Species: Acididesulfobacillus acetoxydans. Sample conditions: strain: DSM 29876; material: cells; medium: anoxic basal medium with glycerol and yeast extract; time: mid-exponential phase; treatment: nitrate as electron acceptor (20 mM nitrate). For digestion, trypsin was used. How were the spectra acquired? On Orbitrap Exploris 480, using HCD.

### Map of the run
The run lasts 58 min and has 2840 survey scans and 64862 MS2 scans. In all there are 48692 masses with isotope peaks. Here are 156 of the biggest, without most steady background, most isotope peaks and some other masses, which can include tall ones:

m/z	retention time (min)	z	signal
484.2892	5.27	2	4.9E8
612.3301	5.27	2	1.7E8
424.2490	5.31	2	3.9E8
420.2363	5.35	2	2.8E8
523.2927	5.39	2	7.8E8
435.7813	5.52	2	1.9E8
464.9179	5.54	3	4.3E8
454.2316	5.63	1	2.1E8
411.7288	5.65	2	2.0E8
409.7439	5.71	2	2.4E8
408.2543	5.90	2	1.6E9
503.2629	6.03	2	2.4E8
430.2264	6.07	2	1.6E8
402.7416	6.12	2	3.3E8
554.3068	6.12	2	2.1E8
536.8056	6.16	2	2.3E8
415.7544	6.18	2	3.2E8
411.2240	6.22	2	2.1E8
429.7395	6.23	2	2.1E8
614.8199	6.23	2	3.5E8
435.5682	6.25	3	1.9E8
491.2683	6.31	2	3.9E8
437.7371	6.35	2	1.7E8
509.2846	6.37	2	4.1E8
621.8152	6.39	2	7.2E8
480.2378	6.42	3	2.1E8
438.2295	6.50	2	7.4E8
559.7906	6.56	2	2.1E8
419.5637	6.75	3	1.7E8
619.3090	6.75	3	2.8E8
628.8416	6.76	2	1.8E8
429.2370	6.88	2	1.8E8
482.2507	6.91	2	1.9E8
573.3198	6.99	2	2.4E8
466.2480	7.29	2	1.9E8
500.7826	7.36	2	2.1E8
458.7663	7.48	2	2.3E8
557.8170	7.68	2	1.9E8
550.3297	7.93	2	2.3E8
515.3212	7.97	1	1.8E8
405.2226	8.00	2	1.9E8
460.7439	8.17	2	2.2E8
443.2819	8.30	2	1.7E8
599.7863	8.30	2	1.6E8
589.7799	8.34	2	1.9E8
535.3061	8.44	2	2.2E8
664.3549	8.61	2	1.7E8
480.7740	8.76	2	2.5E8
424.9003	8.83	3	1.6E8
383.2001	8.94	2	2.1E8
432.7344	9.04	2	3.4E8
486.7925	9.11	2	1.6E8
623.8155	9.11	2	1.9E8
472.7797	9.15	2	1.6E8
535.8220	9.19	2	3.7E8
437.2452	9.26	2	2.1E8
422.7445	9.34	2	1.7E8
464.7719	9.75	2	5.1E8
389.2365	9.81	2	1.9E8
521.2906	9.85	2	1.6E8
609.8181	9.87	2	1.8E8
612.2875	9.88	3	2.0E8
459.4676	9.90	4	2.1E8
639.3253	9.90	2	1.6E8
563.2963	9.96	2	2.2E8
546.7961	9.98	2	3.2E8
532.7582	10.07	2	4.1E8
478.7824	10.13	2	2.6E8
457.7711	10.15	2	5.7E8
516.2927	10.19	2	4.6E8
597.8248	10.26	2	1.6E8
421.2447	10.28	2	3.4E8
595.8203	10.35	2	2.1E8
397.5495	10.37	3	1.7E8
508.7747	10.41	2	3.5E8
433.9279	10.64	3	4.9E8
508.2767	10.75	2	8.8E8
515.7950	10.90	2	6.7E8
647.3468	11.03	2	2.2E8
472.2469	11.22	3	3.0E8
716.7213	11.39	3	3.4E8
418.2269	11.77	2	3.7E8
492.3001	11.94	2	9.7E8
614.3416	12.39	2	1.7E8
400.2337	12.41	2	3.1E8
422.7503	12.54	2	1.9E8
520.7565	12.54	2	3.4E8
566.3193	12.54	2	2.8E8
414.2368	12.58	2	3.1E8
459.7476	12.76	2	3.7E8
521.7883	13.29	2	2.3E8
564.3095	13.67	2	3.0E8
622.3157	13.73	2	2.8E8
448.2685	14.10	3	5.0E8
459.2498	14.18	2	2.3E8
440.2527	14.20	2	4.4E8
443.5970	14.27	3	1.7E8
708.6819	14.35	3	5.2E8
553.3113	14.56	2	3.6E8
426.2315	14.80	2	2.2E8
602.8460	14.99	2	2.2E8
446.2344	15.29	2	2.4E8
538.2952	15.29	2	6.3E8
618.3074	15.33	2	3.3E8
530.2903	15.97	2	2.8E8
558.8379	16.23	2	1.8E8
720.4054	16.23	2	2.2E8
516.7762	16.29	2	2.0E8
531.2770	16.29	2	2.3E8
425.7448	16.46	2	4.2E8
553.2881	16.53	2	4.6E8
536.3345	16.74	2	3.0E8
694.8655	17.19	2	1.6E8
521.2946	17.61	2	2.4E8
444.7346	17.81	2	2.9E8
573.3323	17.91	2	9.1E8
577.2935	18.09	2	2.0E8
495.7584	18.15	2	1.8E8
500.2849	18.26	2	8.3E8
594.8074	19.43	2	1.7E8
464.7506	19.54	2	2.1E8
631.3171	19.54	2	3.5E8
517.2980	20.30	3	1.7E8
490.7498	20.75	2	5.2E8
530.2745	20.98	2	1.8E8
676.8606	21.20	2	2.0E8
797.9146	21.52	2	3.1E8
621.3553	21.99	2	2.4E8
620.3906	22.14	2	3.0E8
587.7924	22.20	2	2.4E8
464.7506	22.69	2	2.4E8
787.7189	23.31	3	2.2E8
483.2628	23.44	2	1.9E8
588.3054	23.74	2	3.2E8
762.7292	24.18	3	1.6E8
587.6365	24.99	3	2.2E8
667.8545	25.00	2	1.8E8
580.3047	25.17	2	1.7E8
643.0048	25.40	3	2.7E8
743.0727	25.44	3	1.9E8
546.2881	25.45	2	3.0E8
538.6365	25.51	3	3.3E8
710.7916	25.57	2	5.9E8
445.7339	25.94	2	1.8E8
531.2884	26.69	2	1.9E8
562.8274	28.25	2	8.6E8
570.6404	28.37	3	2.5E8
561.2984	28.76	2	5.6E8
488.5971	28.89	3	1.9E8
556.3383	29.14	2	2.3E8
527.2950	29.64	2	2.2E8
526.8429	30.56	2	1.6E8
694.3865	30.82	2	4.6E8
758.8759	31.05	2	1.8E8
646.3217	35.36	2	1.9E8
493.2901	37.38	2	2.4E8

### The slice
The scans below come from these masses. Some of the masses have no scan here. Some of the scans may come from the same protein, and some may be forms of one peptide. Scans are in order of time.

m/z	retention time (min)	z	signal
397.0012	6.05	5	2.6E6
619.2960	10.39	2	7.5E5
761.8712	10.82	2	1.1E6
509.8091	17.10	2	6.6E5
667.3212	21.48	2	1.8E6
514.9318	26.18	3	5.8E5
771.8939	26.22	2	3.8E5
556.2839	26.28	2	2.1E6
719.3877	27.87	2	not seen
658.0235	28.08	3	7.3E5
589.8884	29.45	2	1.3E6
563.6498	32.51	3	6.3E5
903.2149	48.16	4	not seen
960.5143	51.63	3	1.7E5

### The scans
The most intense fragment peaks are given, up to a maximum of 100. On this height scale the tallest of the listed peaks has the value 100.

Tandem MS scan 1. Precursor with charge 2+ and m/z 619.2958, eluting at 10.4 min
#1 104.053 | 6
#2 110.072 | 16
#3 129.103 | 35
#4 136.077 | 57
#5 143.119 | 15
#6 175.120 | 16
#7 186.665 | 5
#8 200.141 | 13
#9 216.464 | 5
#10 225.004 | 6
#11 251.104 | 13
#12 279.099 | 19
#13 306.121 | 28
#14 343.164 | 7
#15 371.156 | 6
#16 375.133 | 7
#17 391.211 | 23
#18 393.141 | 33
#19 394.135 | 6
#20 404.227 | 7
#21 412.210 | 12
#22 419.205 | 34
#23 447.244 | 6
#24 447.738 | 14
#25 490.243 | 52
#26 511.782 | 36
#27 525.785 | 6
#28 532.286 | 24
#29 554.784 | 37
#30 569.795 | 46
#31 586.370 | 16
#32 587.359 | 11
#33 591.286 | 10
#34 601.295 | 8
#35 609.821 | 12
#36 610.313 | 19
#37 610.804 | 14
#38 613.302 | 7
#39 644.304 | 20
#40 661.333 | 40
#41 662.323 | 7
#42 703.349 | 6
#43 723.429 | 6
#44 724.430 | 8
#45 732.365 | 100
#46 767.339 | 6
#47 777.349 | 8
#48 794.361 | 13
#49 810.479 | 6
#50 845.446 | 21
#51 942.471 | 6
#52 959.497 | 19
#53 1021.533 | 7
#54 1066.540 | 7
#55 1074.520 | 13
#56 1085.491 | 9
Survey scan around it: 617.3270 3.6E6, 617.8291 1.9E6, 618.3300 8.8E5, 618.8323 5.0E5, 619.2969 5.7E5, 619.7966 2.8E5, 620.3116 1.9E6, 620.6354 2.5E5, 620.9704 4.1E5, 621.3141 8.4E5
What each peak is:
175.120 → y1 +R
404.227 → y3 +TQ
532.286 → y4 +Q
661.333 → y5 +E
732.365 → y6 +A
845.446 → y7 +L
959.497 → y8 +N
1074.520 → y9 +D
279.099 → b2 +YD
393.141 → b3 +N
644.304 → y5-NH3
942.471 → y8-NH3
375.133 → b3-H2O
251.104 → a2
343.164 → internal DNL
136.077 → imm(Y)
Top candidate: YDNLAEQTQR
Reliability: 99%

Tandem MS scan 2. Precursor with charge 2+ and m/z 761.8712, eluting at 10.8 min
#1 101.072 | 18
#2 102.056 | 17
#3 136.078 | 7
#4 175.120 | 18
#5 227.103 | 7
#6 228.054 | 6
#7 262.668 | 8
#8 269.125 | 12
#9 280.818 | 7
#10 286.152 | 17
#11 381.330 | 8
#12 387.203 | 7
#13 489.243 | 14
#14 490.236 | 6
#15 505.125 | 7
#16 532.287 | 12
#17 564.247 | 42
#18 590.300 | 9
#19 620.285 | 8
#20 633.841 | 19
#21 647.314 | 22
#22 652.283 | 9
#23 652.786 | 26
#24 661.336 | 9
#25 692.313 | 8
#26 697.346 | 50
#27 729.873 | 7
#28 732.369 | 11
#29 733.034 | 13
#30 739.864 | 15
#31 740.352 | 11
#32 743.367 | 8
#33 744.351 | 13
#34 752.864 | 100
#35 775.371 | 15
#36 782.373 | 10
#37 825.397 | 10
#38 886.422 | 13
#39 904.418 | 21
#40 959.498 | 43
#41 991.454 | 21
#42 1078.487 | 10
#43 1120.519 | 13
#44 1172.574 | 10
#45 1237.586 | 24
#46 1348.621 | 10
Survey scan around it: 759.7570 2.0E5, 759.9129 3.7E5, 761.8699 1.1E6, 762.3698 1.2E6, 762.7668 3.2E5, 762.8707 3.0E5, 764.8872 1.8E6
Against scan 1, this peptide measures about 285.15 Da heavier. Recurring here: that scan's y1, y4, y5, y6 and y8. Shifted by that mass: that scan's b2 to 564.247 (b4 here).
What each peak is:
175.120 → y1 +R
532.287 → y4 +QTQ
661.336 → y5 +E
732.369 → y6 +A
959.498 → y8 +NL
1237.586 → y10 +YD
697.346 → y11^2+ +R
286.152 → b2 +ER
564.247 → b4 +YD
991.454 → b8
1348.621 → b11 +QTQ
387.203 → y3-NH3
269.125 → b2-NH3
102.056 → a1
752.864 → parent-H2O^2+
101.072 → imm(Q)
136.078 → imm(Y)
Top candidate: ERYDNLAEQTQR
Reliability: 99%

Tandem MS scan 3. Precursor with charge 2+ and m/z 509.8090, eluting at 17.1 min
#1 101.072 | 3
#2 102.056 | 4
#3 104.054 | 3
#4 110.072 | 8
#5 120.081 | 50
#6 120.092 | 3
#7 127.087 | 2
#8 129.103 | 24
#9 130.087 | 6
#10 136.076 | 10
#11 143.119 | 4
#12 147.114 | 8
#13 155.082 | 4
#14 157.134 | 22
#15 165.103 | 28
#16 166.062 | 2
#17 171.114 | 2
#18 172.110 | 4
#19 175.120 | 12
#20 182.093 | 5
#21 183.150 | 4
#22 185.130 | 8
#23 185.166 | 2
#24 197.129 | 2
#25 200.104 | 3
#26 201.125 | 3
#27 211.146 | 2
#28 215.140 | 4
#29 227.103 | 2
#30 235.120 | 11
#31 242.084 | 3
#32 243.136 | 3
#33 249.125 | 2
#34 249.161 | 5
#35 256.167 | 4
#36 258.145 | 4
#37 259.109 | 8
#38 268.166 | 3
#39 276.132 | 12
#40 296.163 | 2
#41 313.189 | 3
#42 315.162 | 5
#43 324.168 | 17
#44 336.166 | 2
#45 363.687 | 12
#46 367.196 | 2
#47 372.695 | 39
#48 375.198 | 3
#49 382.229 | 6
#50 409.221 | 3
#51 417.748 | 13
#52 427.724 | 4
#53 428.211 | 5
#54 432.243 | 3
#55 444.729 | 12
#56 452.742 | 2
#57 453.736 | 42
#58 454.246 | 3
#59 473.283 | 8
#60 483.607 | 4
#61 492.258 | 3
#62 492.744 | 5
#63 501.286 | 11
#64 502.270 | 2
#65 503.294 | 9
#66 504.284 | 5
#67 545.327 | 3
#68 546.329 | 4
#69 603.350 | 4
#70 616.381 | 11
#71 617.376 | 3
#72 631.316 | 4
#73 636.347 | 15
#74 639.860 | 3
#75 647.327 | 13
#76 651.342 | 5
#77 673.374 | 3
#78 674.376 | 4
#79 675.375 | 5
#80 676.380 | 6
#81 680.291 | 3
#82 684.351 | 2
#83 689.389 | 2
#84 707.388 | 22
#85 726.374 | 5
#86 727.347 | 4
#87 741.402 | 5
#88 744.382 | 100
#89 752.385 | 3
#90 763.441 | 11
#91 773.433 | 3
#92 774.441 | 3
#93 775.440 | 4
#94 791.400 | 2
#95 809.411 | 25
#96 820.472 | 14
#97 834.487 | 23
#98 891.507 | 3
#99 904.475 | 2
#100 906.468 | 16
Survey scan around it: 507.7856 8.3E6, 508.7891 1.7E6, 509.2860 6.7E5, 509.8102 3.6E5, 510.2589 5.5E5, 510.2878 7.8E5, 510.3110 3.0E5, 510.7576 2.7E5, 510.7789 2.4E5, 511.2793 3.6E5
What each peak is:
175.120 → y1 +R
375.198 → y3 +AE
503.294 → y4 +K
616.381 → y5 +L
382.229 → y6^2+ +F
834.487 → y7 +A
417.748 → y7^2+
185.130 → b2 +AI
256.167 → b3 +A
157.134 → a2
102.056 → imm(E)
120.081 → imm(F)
Top candidate: AIAFLKAER
Reliability: 99%
Further peaks fit a co-eluting peptide: QAIAYALNR, charge 2, m/z 510.29; its peaks: b2 200.104, b3 313.189, y4 473.283, y5 636.347, y6 707.388, y7 820.472, y8 891.507

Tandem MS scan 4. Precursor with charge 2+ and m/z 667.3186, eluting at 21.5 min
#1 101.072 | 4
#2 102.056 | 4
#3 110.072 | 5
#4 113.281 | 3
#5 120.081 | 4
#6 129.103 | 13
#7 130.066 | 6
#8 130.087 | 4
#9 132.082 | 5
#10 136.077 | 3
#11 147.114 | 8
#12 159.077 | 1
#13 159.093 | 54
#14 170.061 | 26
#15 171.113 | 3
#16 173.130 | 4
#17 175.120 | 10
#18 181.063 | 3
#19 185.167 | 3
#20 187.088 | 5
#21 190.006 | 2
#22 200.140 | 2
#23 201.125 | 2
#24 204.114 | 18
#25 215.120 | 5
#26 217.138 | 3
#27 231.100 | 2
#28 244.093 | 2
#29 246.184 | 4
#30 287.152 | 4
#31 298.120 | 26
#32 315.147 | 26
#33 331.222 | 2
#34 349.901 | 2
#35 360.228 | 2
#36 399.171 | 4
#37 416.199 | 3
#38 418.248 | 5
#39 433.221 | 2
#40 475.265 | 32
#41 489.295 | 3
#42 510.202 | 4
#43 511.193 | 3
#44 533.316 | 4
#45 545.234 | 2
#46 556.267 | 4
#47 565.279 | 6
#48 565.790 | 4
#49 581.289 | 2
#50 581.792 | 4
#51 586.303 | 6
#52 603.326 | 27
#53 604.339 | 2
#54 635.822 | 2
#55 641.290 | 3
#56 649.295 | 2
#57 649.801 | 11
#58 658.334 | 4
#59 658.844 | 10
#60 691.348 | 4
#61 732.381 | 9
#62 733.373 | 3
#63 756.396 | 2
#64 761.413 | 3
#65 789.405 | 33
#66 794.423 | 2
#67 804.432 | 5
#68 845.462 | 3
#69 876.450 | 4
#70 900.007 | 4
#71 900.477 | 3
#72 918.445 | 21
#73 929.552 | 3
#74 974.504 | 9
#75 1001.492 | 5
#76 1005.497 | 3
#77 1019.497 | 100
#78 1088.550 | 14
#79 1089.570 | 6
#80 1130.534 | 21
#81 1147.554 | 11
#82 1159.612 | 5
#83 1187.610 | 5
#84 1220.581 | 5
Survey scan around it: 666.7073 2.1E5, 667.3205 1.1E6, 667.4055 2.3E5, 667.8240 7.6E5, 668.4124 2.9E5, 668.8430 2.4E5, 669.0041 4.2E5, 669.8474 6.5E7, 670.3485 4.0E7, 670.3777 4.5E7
What each peak is:
175.120 → y1 +R
418.248 → y4 +GSV
475.265 → y5 +G
603.326 → y6 +Q
789.405 → y7 +W
918.445 → y8 +E
1019.497 → y9 +T
1147.554 → y10 +Q
315.147 → b2 +WQ
416.199 → b3 +T
545.234 → b4 +E
586.303 → y6-NH3
1001.492 → y9-H2O
1130.534 → y10-NH3
565.279 → y10-H2O^2+
298.120 → b2-NH3
399.171 → b3-NH3
287.152 → a2
231.100 → internal TE
101.072 → imm(Q)
102.056 → imm(E)
159.093 → imm(W)
Top candidate: WQTEWQGGSVR
Reliability: 99%
Further peaks fit a co-eluting peptide: RFEGLEIENVK, charge 2, m/z 667.36; its peaks: y1 147.114, y2 246.184, y3 360.228, b3 433.221, b7 845.462, b8 974.504, b9 1088.550, b10 1187.610

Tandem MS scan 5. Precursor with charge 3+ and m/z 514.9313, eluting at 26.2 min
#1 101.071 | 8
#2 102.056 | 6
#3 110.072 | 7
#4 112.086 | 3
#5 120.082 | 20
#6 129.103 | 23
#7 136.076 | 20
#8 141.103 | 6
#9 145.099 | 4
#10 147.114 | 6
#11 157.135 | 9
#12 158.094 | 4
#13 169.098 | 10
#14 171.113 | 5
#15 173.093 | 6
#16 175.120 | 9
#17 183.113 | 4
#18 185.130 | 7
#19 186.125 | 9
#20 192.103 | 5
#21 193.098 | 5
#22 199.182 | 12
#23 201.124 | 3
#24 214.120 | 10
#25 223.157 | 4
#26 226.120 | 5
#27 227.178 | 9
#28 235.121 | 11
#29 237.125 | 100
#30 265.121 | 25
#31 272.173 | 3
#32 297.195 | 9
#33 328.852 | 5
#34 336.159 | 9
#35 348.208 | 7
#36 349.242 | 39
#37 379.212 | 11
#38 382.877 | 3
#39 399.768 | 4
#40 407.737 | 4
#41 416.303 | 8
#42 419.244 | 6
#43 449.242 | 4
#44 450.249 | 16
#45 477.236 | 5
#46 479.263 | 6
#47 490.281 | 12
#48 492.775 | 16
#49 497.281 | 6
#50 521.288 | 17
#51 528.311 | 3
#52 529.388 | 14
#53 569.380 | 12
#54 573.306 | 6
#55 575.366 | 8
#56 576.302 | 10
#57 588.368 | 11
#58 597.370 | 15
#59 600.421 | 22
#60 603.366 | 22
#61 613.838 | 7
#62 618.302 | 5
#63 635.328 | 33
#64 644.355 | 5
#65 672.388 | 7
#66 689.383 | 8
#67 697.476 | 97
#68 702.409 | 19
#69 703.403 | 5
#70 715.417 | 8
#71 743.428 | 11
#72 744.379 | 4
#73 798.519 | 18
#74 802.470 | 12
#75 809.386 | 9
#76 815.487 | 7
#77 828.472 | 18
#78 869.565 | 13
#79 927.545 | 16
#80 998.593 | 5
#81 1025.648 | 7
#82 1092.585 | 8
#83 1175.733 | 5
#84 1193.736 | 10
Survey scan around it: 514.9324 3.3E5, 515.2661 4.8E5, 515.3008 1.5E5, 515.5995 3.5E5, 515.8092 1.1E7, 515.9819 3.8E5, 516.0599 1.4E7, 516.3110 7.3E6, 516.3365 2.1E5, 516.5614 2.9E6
What each peak is:
175.120 → y1 +R
379.212 → y3 +FG
450.249 → y4 +A
521.288 → y5 +A
635.328 → y6 +N
809.386 → b7
158.094 → y1-NH3
618.302 → y6-NH3
102.056 → imm(E)
112.086 → imm(R-NH3)
120.082 → imm(F)
Top candidate: FKEGFEAVNAAFGR
Reliability: 90%
Further peaks fit a co-eluting peptide: TYAIAPHIPAGVATPAILRK, charge 4, m/z 515.81; its peaks: y1 147.114, b2 265.121, b3 336.159, y3 416.303, b4 449.242, y4 529.388, y5 600.421, y6 697.476, y7 798.519, y8 869.565, y10 1025.648, b11 1092.585, y12 1193.736

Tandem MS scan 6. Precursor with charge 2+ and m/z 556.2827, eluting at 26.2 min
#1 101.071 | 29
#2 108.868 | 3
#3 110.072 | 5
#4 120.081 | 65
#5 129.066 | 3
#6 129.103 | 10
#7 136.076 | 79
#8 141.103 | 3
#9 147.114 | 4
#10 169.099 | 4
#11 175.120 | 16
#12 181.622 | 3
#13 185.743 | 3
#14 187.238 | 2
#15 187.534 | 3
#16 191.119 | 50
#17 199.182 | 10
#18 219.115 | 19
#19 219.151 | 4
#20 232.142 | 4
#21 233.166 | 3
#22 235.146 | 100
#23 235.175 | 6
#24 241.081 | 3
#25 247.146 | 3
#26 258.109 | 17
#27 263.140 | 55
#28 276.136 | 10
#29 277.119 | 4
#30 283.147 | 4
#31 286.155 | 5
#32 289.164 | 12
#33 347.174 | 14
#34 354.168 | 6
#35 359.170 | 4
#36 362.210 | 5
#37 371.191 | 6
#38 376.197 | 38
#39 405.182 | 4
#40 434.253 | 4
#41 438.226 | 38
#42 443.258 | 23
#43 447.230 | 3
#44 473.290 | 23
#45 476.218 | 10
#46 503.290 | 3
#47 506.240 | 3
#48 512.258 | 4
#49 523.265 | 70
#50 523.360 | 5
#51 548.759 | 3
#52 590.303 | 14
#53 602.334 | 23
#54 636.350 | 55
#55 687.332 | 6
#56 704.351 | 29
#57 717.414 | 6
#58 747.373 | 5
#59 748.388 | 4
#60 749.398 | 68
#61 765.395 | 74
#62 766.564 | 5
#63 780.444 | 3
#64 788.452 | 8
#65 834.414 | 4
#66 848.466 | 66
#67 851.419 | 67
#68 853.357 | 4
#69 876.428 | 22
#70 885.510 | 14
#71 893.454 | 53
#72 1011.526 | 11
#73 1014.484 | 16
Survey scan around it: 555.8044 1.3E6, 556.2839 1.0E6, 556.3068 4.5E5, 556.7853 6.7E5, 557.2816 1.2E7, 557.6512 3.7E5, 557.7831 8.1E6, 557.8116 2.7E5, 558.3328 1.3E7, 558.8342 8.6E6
What each peak is:
175.120 → y1 +R
232.142 → y2 +G
289.164 → y3 +G
376.197 → y4 +S
523.265 → y5 +F
636.350 → y6 +L
765.395 → y7 +E
893.454 → y8 +Q
447.230 → y8^2+
219.115 → b2 +AF
347.174 → b3 +Q
476.218 → b4 +E
359.170 → y4-NH3
506.240 → y5-NH3
876.428 → y8-NH3
438.226 → y8-H2O^2+
191.119 → a2
258.109 → internal QE
276.136 → internal FQ
405.182 → internal FQE
101.071 → imm(Q)
120.081 → imm(F)
Top candidate: AFQELFSGGR
Reliability: 99%
Further peaks fit a co-eluting peptide: VYVFEGLQR, charge 2, m/z 555.80; its peaks: b2 263.140, b3 362.210, y4 473.290, y5 602.334, y6 749.398, y7 848.466, y8 1011.526

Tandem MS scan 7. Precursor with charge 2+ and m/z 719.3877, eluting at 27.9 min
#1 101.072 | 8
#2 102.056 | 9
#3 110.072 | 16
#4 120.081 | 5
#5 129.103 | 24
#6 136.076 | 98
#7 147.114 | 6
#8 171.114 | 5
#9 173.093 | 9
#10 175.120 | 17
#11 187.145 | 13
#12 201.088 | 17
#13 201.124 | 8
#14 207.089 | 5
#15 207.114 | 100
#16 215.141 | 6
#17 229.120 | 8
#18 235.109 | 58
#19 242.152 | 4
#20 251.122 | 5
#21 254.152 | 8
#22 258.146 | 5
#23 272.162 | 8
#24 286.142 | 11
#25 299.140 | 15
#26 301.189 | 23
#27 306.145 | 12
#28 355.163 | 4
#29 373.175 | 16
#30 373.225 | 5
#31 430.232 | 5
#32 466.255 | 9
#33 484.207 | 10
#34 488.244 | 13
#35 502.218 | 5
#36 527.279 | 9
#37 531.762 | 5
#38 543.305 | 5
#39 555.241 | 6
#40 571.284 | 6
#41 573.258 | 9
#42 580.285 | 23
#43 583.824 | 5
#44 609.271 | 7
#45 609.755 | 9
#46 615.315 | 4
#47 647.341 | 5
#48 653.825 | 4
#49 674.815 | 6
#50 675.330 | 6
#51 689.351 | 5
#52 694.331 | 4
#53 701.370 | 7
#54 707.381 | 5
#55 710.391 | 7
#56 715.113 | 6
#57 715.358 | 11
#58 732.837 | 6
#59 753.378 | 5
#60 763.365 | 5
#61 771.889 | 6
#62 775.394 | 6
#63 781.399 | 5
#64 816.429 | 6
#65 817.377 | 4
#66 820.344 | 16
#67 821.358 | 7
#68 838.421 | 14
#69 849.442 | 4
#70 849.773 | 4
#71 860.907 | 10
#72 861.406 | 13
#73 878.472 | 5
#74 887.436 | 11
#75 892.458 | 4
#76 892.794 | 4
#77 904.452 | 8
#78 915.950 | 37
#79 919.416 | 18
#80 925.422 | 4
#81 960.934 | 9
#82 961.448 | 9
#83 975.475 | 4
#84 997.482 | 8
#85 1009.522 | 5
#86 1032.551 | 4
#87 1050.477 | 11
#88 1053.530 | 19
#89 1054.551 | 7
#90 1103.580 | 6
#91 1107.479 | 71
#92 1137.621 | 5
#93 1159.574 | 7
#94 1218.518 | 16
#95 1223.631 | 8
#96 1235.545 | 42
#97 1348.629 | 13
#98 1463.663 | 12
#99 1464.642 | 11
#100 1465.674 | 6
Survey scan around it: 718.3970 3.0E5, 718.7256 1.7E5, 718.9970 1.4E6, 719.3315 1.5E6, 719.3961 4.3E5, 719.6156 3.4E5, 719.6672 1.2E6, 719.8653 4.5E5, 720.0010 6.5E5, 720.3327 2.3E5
What each peak is:
147.114 → y1 +K
1053.530 → y9
1223.631 → y11 +GL
215.141 → b2 +TL
272.162 → b3 +G
129.103 → y1-H2O
254.152 → b3-H2O
187.145 → a2
710.391 → parent-H2O^2+
101.072 → imm(Q)
120.081 → imm(F)
Top candidate: TLGLSQTFDTLNK
Reliability: 90%

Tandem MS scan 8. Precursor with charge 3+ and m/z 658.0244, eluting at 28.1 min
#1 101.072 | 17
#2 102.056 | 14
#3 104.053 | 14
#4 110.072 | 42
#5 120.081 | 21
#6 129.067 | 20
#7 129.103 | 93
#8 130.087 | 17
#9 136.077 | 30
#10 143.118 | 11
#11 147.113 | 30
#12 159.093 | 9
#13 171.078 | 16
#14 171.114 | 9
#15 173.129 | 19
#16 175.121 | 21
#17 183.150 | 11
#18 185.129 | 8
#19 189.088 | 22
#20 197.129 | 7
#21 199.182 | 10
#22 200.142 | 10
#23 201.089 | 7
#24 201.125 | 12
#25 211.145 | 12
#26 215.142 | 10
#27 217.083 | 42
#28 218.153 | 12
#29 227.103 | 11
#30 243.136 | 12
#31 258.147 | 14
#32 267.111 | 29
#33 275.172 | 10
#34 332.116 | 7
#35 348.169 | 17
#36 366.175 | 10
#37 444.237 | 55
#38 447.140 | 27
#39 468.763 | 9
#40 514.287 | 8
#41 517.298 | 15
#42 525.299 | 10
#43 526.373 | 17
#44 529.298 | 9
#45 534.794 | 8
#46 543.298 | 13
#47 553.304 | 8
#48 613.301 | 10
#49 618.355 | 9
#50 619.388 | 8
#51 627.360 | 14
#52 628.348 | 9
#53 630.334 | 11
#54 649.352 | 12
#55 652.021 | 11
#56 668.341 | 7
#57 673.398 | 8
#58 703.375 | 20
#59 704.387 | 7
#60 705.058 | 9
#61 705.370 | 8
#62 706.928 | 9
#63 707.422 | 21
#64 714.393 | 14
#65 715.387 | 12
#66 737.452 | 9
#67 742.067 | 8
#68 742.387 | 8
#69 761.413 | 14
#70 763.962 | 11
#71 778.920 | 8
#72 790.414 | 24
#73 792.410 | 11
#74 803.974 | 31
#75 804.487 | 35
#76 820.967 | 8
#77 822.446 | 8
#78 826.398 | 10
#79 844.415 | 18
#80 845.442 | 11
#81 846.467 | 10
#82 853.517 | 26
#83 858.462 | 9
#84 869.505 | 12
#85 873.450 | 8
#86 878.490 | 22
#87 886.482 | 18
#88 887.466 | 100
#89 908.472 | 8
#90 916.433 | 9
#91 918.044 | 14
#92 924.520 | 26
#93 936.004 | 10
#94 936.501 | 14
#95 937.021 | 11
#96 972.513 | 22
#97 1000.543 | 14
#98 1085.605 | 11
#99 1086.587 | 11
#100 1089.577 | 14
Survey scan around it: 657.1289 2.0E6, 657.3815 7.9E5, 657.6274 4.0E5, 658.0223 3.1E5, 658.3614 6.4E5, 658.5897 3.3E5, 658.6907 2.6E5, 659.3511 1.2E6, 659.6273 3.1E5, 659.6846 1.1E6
What each peak is:
147.113 → y1 +K
275.172 → y2 +Q
517.298 → y4 +LE
703.375 → y5 +W
790.414 → y6 +S
887.466 → y7 +P
444.237 → y7^2+
1000.543 → y8 +I
706.928 → y12^2+
820.967 → y14^2+ +DI
878.490 → y15^2+ +D
936.004 → y16^2+ +D
217.083 → b2 +TD
447.140 → b4 +DD
844.415 → b8
972.513 → b9 +K
1085.605 → b10 +I
543.298 → b10^2+
129.103 → y1-H2O
130.087 → y1-NH3
258.147 → y2-NH3
826.398 → b8-H2O
189.088 → a2
652.021 → parent-H2O^3+
613.301 → internal PSWLE
101.072 → imm(Q)
102.056 → imm(E)
159.093 → imm(W)
936.501 → y16^2+ M+1
Top candidate: TDDDIGKVKIPSWLEQK
Reliability: 99%

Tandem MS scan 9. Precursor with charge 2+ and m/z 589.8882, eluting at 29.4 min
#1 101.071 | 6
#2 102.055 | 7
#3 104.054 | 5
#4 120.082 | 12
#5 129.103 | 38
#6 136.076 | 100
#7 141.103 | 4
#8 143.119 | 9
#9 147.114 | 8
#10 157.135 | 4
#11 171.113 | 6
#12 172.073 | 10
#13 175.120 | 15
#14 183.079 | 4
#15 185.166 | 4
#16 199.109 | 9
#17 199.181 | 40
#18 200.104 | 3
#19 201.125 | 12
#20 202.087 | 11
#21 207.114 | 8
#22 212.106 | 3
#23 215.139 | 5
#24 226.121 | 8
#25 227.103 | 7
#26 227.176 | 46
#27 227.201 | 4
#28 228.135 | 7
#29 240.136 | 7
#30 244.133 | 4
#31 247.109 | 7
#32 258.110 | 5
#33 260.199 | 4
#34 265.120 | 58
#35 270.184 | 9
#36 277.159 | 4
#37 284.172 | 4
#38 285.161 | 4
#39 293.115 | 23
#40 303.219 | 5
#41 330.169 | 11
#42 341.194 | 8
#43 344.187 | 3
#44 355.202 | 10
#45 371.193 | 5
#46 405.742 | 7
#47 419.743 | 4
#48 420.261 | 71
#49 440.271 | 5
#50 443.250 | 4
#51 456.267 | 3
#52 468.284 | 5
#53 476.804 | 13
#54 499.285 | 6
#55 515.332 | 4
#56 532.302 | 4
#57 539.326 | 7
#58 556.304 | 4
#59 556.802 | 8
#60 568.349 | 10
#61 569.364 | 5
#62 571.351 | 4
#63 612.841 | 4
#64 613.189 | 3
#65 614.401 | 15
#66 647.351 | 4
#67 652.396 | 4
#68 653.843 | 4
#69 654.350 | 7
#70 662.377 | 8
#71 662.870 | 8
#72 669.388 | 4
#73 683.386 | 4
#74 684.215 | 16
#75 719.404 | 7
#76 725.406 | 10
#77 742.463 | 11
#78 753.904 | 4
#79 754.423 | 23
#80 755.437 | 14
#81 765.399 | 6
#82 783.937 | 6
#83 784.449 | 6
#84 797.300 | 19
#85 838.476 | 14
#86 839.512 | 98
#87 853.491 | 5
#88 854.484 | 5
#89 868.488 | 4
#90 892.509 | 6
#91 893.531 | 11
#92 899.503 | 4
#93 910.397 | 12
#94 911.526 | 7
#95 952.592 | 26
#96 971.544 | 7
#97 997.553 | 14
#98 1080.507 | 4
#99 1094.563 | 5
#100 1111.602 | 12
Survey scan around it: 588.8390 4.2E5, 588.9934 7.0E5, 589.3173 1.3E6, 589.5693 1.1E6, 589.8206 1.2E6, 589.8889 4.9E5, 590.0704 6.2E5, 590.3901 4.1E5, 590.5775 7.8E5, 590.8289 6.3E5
What each peak is:
175.120 → y1 +R
515.332 → y4 +QVI
614.401 → y5 +V
742.463 → y6 +Q
839.512 → y7 +P
420.261 → y7^2+
952.592 → y8 +L
476.804 → y8^2+
227.176 → b2 +LI
199.181 → a2
101.071 → imm(Q)
Top candidate: LILPQVQVIR
Reliability: 99%
Further peaks fit a co-eluting peptide: YEPEKIADALLNSGVADKVGHK, charge 4, m/z 589.32; its peaks: y1 147.114, y2 284.172, b2 293.115, y3 341.194, y6 683.386, y7 754.423, y8 853.491, y10 997.553

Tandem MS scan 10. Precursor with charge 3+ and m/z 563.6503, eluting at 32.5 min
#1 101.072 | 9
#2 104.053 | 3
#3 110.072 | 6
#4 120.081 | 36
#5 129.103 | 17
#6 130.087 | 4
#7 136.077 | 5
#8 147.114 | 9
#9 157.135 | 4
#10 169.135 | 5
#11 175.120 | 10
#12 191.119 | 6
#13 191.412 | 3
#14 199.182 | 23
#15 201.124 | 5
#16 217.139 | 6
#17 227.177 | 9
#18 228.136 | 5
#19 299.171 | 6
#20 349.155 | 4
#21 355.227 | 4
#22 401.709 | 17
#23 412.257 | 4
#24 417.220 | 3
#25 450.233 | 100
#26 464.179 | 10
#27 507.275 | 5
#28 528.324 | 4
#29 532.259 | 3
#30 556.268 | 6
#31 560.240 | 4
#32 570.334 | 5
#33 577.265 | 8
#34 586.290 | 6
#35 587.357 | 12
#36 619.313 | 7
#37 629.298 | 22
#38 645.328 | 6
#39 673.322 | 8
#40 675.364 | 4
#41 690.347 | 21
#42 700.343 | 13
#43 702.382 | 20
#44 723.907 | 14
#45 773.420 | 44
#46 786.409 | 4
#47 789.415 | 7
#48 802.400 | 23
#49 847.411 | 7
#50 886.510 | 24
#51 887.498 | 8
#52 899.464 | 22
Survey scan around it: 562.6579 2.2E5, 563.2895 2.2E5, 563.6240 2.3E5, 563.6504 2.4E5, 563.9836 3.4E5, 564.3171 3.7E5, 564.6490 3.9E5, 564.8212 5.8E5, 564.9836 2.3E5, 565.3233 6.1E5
What each peak is:
147.114 → y1 +K
587.357 → y5
702.382 → y6 +D
773.420 → y7 +A
886.510 → y8 +L
227.177 → b2 +LL
619.313 → b5 +DYN
690.347 → b6 +A
129.103 → y1-H2O
130.087 → y1-NH3
201.124 → y2-NH3
570.334 → y5-NH3
673.322 → b6-NH3
786.409 → b7-NH3
199.182 → a2
299.171 → internal NAL
349.155 → internal YNA
412.257 → internal NALL
464.179 → internal DYNA
101.072 → imm(Q)
136.077 → imm(Y)
Top candidate: LLDYNALLADQQLAK
Reliability: 99%

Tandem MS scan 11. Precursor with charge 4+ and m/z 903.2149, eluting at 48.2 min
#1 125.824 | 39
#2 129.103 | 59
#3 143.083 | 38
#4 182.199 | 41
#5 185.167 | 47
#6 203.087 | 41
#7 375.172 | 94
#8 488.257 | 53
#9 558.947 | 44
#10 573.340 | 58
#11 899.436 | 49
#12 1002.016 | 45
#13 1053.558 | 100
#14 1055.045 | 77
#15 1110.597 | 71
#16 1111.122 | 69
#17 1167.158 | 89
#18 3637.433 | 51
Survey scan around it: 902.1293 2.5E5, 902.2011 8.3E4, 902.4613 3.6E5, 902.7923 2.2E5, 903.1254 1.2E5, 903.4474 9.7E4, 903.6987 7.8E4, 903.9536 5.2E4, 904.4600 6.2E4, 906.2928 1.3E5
What each peak is: none
Top candidate: none found

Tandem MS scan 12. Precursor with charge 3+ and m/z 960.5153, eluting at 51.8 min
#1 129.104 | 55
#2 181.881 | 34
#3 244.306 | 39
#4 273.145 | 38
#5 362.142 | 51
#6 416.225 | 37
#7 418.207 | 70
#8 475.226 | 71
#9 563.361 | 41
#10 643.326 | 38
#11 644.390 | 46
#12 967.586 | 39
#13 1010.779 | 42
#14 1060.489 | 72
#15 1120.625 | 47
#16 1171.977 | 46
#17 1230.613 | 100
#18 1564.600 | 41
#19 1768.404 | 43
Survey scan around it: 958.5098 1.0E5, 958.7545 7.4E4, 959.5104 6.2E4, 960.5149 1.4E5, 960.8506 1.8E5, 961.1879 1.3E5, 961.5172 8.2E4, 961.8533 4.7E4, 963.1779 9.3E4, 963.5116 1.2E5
What each peak is:
418.207 → y4
644.390 → y6 +IL
1060.489 → y10
1230.613 → y12 +GL
362.142 → b3 +TME
475.226 → b4 +I
563.361 → internal PIGPVV
Top candidate: TMEILPIGPVVLVDTAGLDDEGILGGER
Reliability: 60%

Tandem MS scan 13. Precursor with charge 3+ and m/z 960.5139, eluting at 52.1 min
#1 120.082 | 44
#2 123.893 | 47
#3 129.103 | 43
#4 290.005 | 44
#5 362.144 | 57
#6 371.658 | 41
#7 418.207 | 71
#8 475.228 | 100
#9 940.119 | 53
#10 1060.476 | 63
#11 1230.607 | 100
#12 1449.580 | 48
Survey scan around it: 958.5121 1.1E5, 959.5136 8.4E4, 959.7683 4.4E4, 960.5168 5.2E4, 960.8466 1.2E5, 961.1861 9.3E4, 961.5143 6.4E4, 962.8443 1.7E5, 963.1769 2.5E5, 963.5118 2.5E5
What each peak is:
418.207 → y4
1060.476 → y10
1230.607 → y12 +GL
362.144 → b3 +TME
475.228 → b4 +I
Top candidate: TMEILPIGPVVLVDTAGLDDEGILGGER
Reliability: 60%

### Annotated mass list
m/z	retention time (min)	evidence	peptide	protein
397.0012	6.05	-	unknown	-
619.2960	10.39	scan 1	YDNLAEQTQR	smc
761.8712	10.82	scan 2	ERYDNLAEQTQR	smc
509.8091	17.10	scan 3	AIAFLKAER	smc
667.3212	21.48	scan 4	WQTEWQGGSVR	smc
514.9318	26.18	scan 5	FKEGFEAVNAAFGR	smc
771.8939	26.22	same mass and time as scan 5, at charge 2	FKEGFEAVNAAFGR	smc
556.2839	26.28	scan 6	AFQELFSGGR	smc
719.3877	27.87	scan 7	TLGLSQTFDTLNK	Capsular polysaccharide biosynthesis protein (A0A8S0X1I8)
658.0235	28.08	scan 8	TDDDIGKVKIPSWLEQK	Small GTP-binding protein (A0A8S0Y209)
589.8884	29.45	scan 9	LILPQVQVIR	Small GTP-binding protein (A0A8S0Y209)
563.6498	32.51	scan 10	LLDYNALLADQQLAK	Capsular polysaccharide biosynthesis protein (A0A8S0X1I8)
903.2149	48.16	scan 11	unknown	-
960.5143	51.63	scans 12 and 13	TMEILPIGPVVLVDTAGLDDEGILGGER (uncertain)	Small GTP-binding protein (A0A8S0Y209), if the peptide is right

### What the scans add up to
- Scans 1, 2, 3, 4, 5 and 6: 6 peptides of Chromosome partition protein Smc (smc, A0A8S0WHI2). These scans cover residues 317-328, 573-581, 944-954 and 1042-1065 of its 1197 residues.
- Scans 7 and 10: 2 peptides of Capsular polysaccharide biosynthesis protein (DEACI_2067, A0A8S0X1I8). These scans cover residues 69-83 and 101-113 of its 235 residues.
- Scans 8 and 9: 2 peptides of Small GTP-binding protein (DEACI_0837, A0A8S0Y209). These scans cover residues 276-285 and 380-396 of its 498 residues. Scans 12 and 13 may belong here too.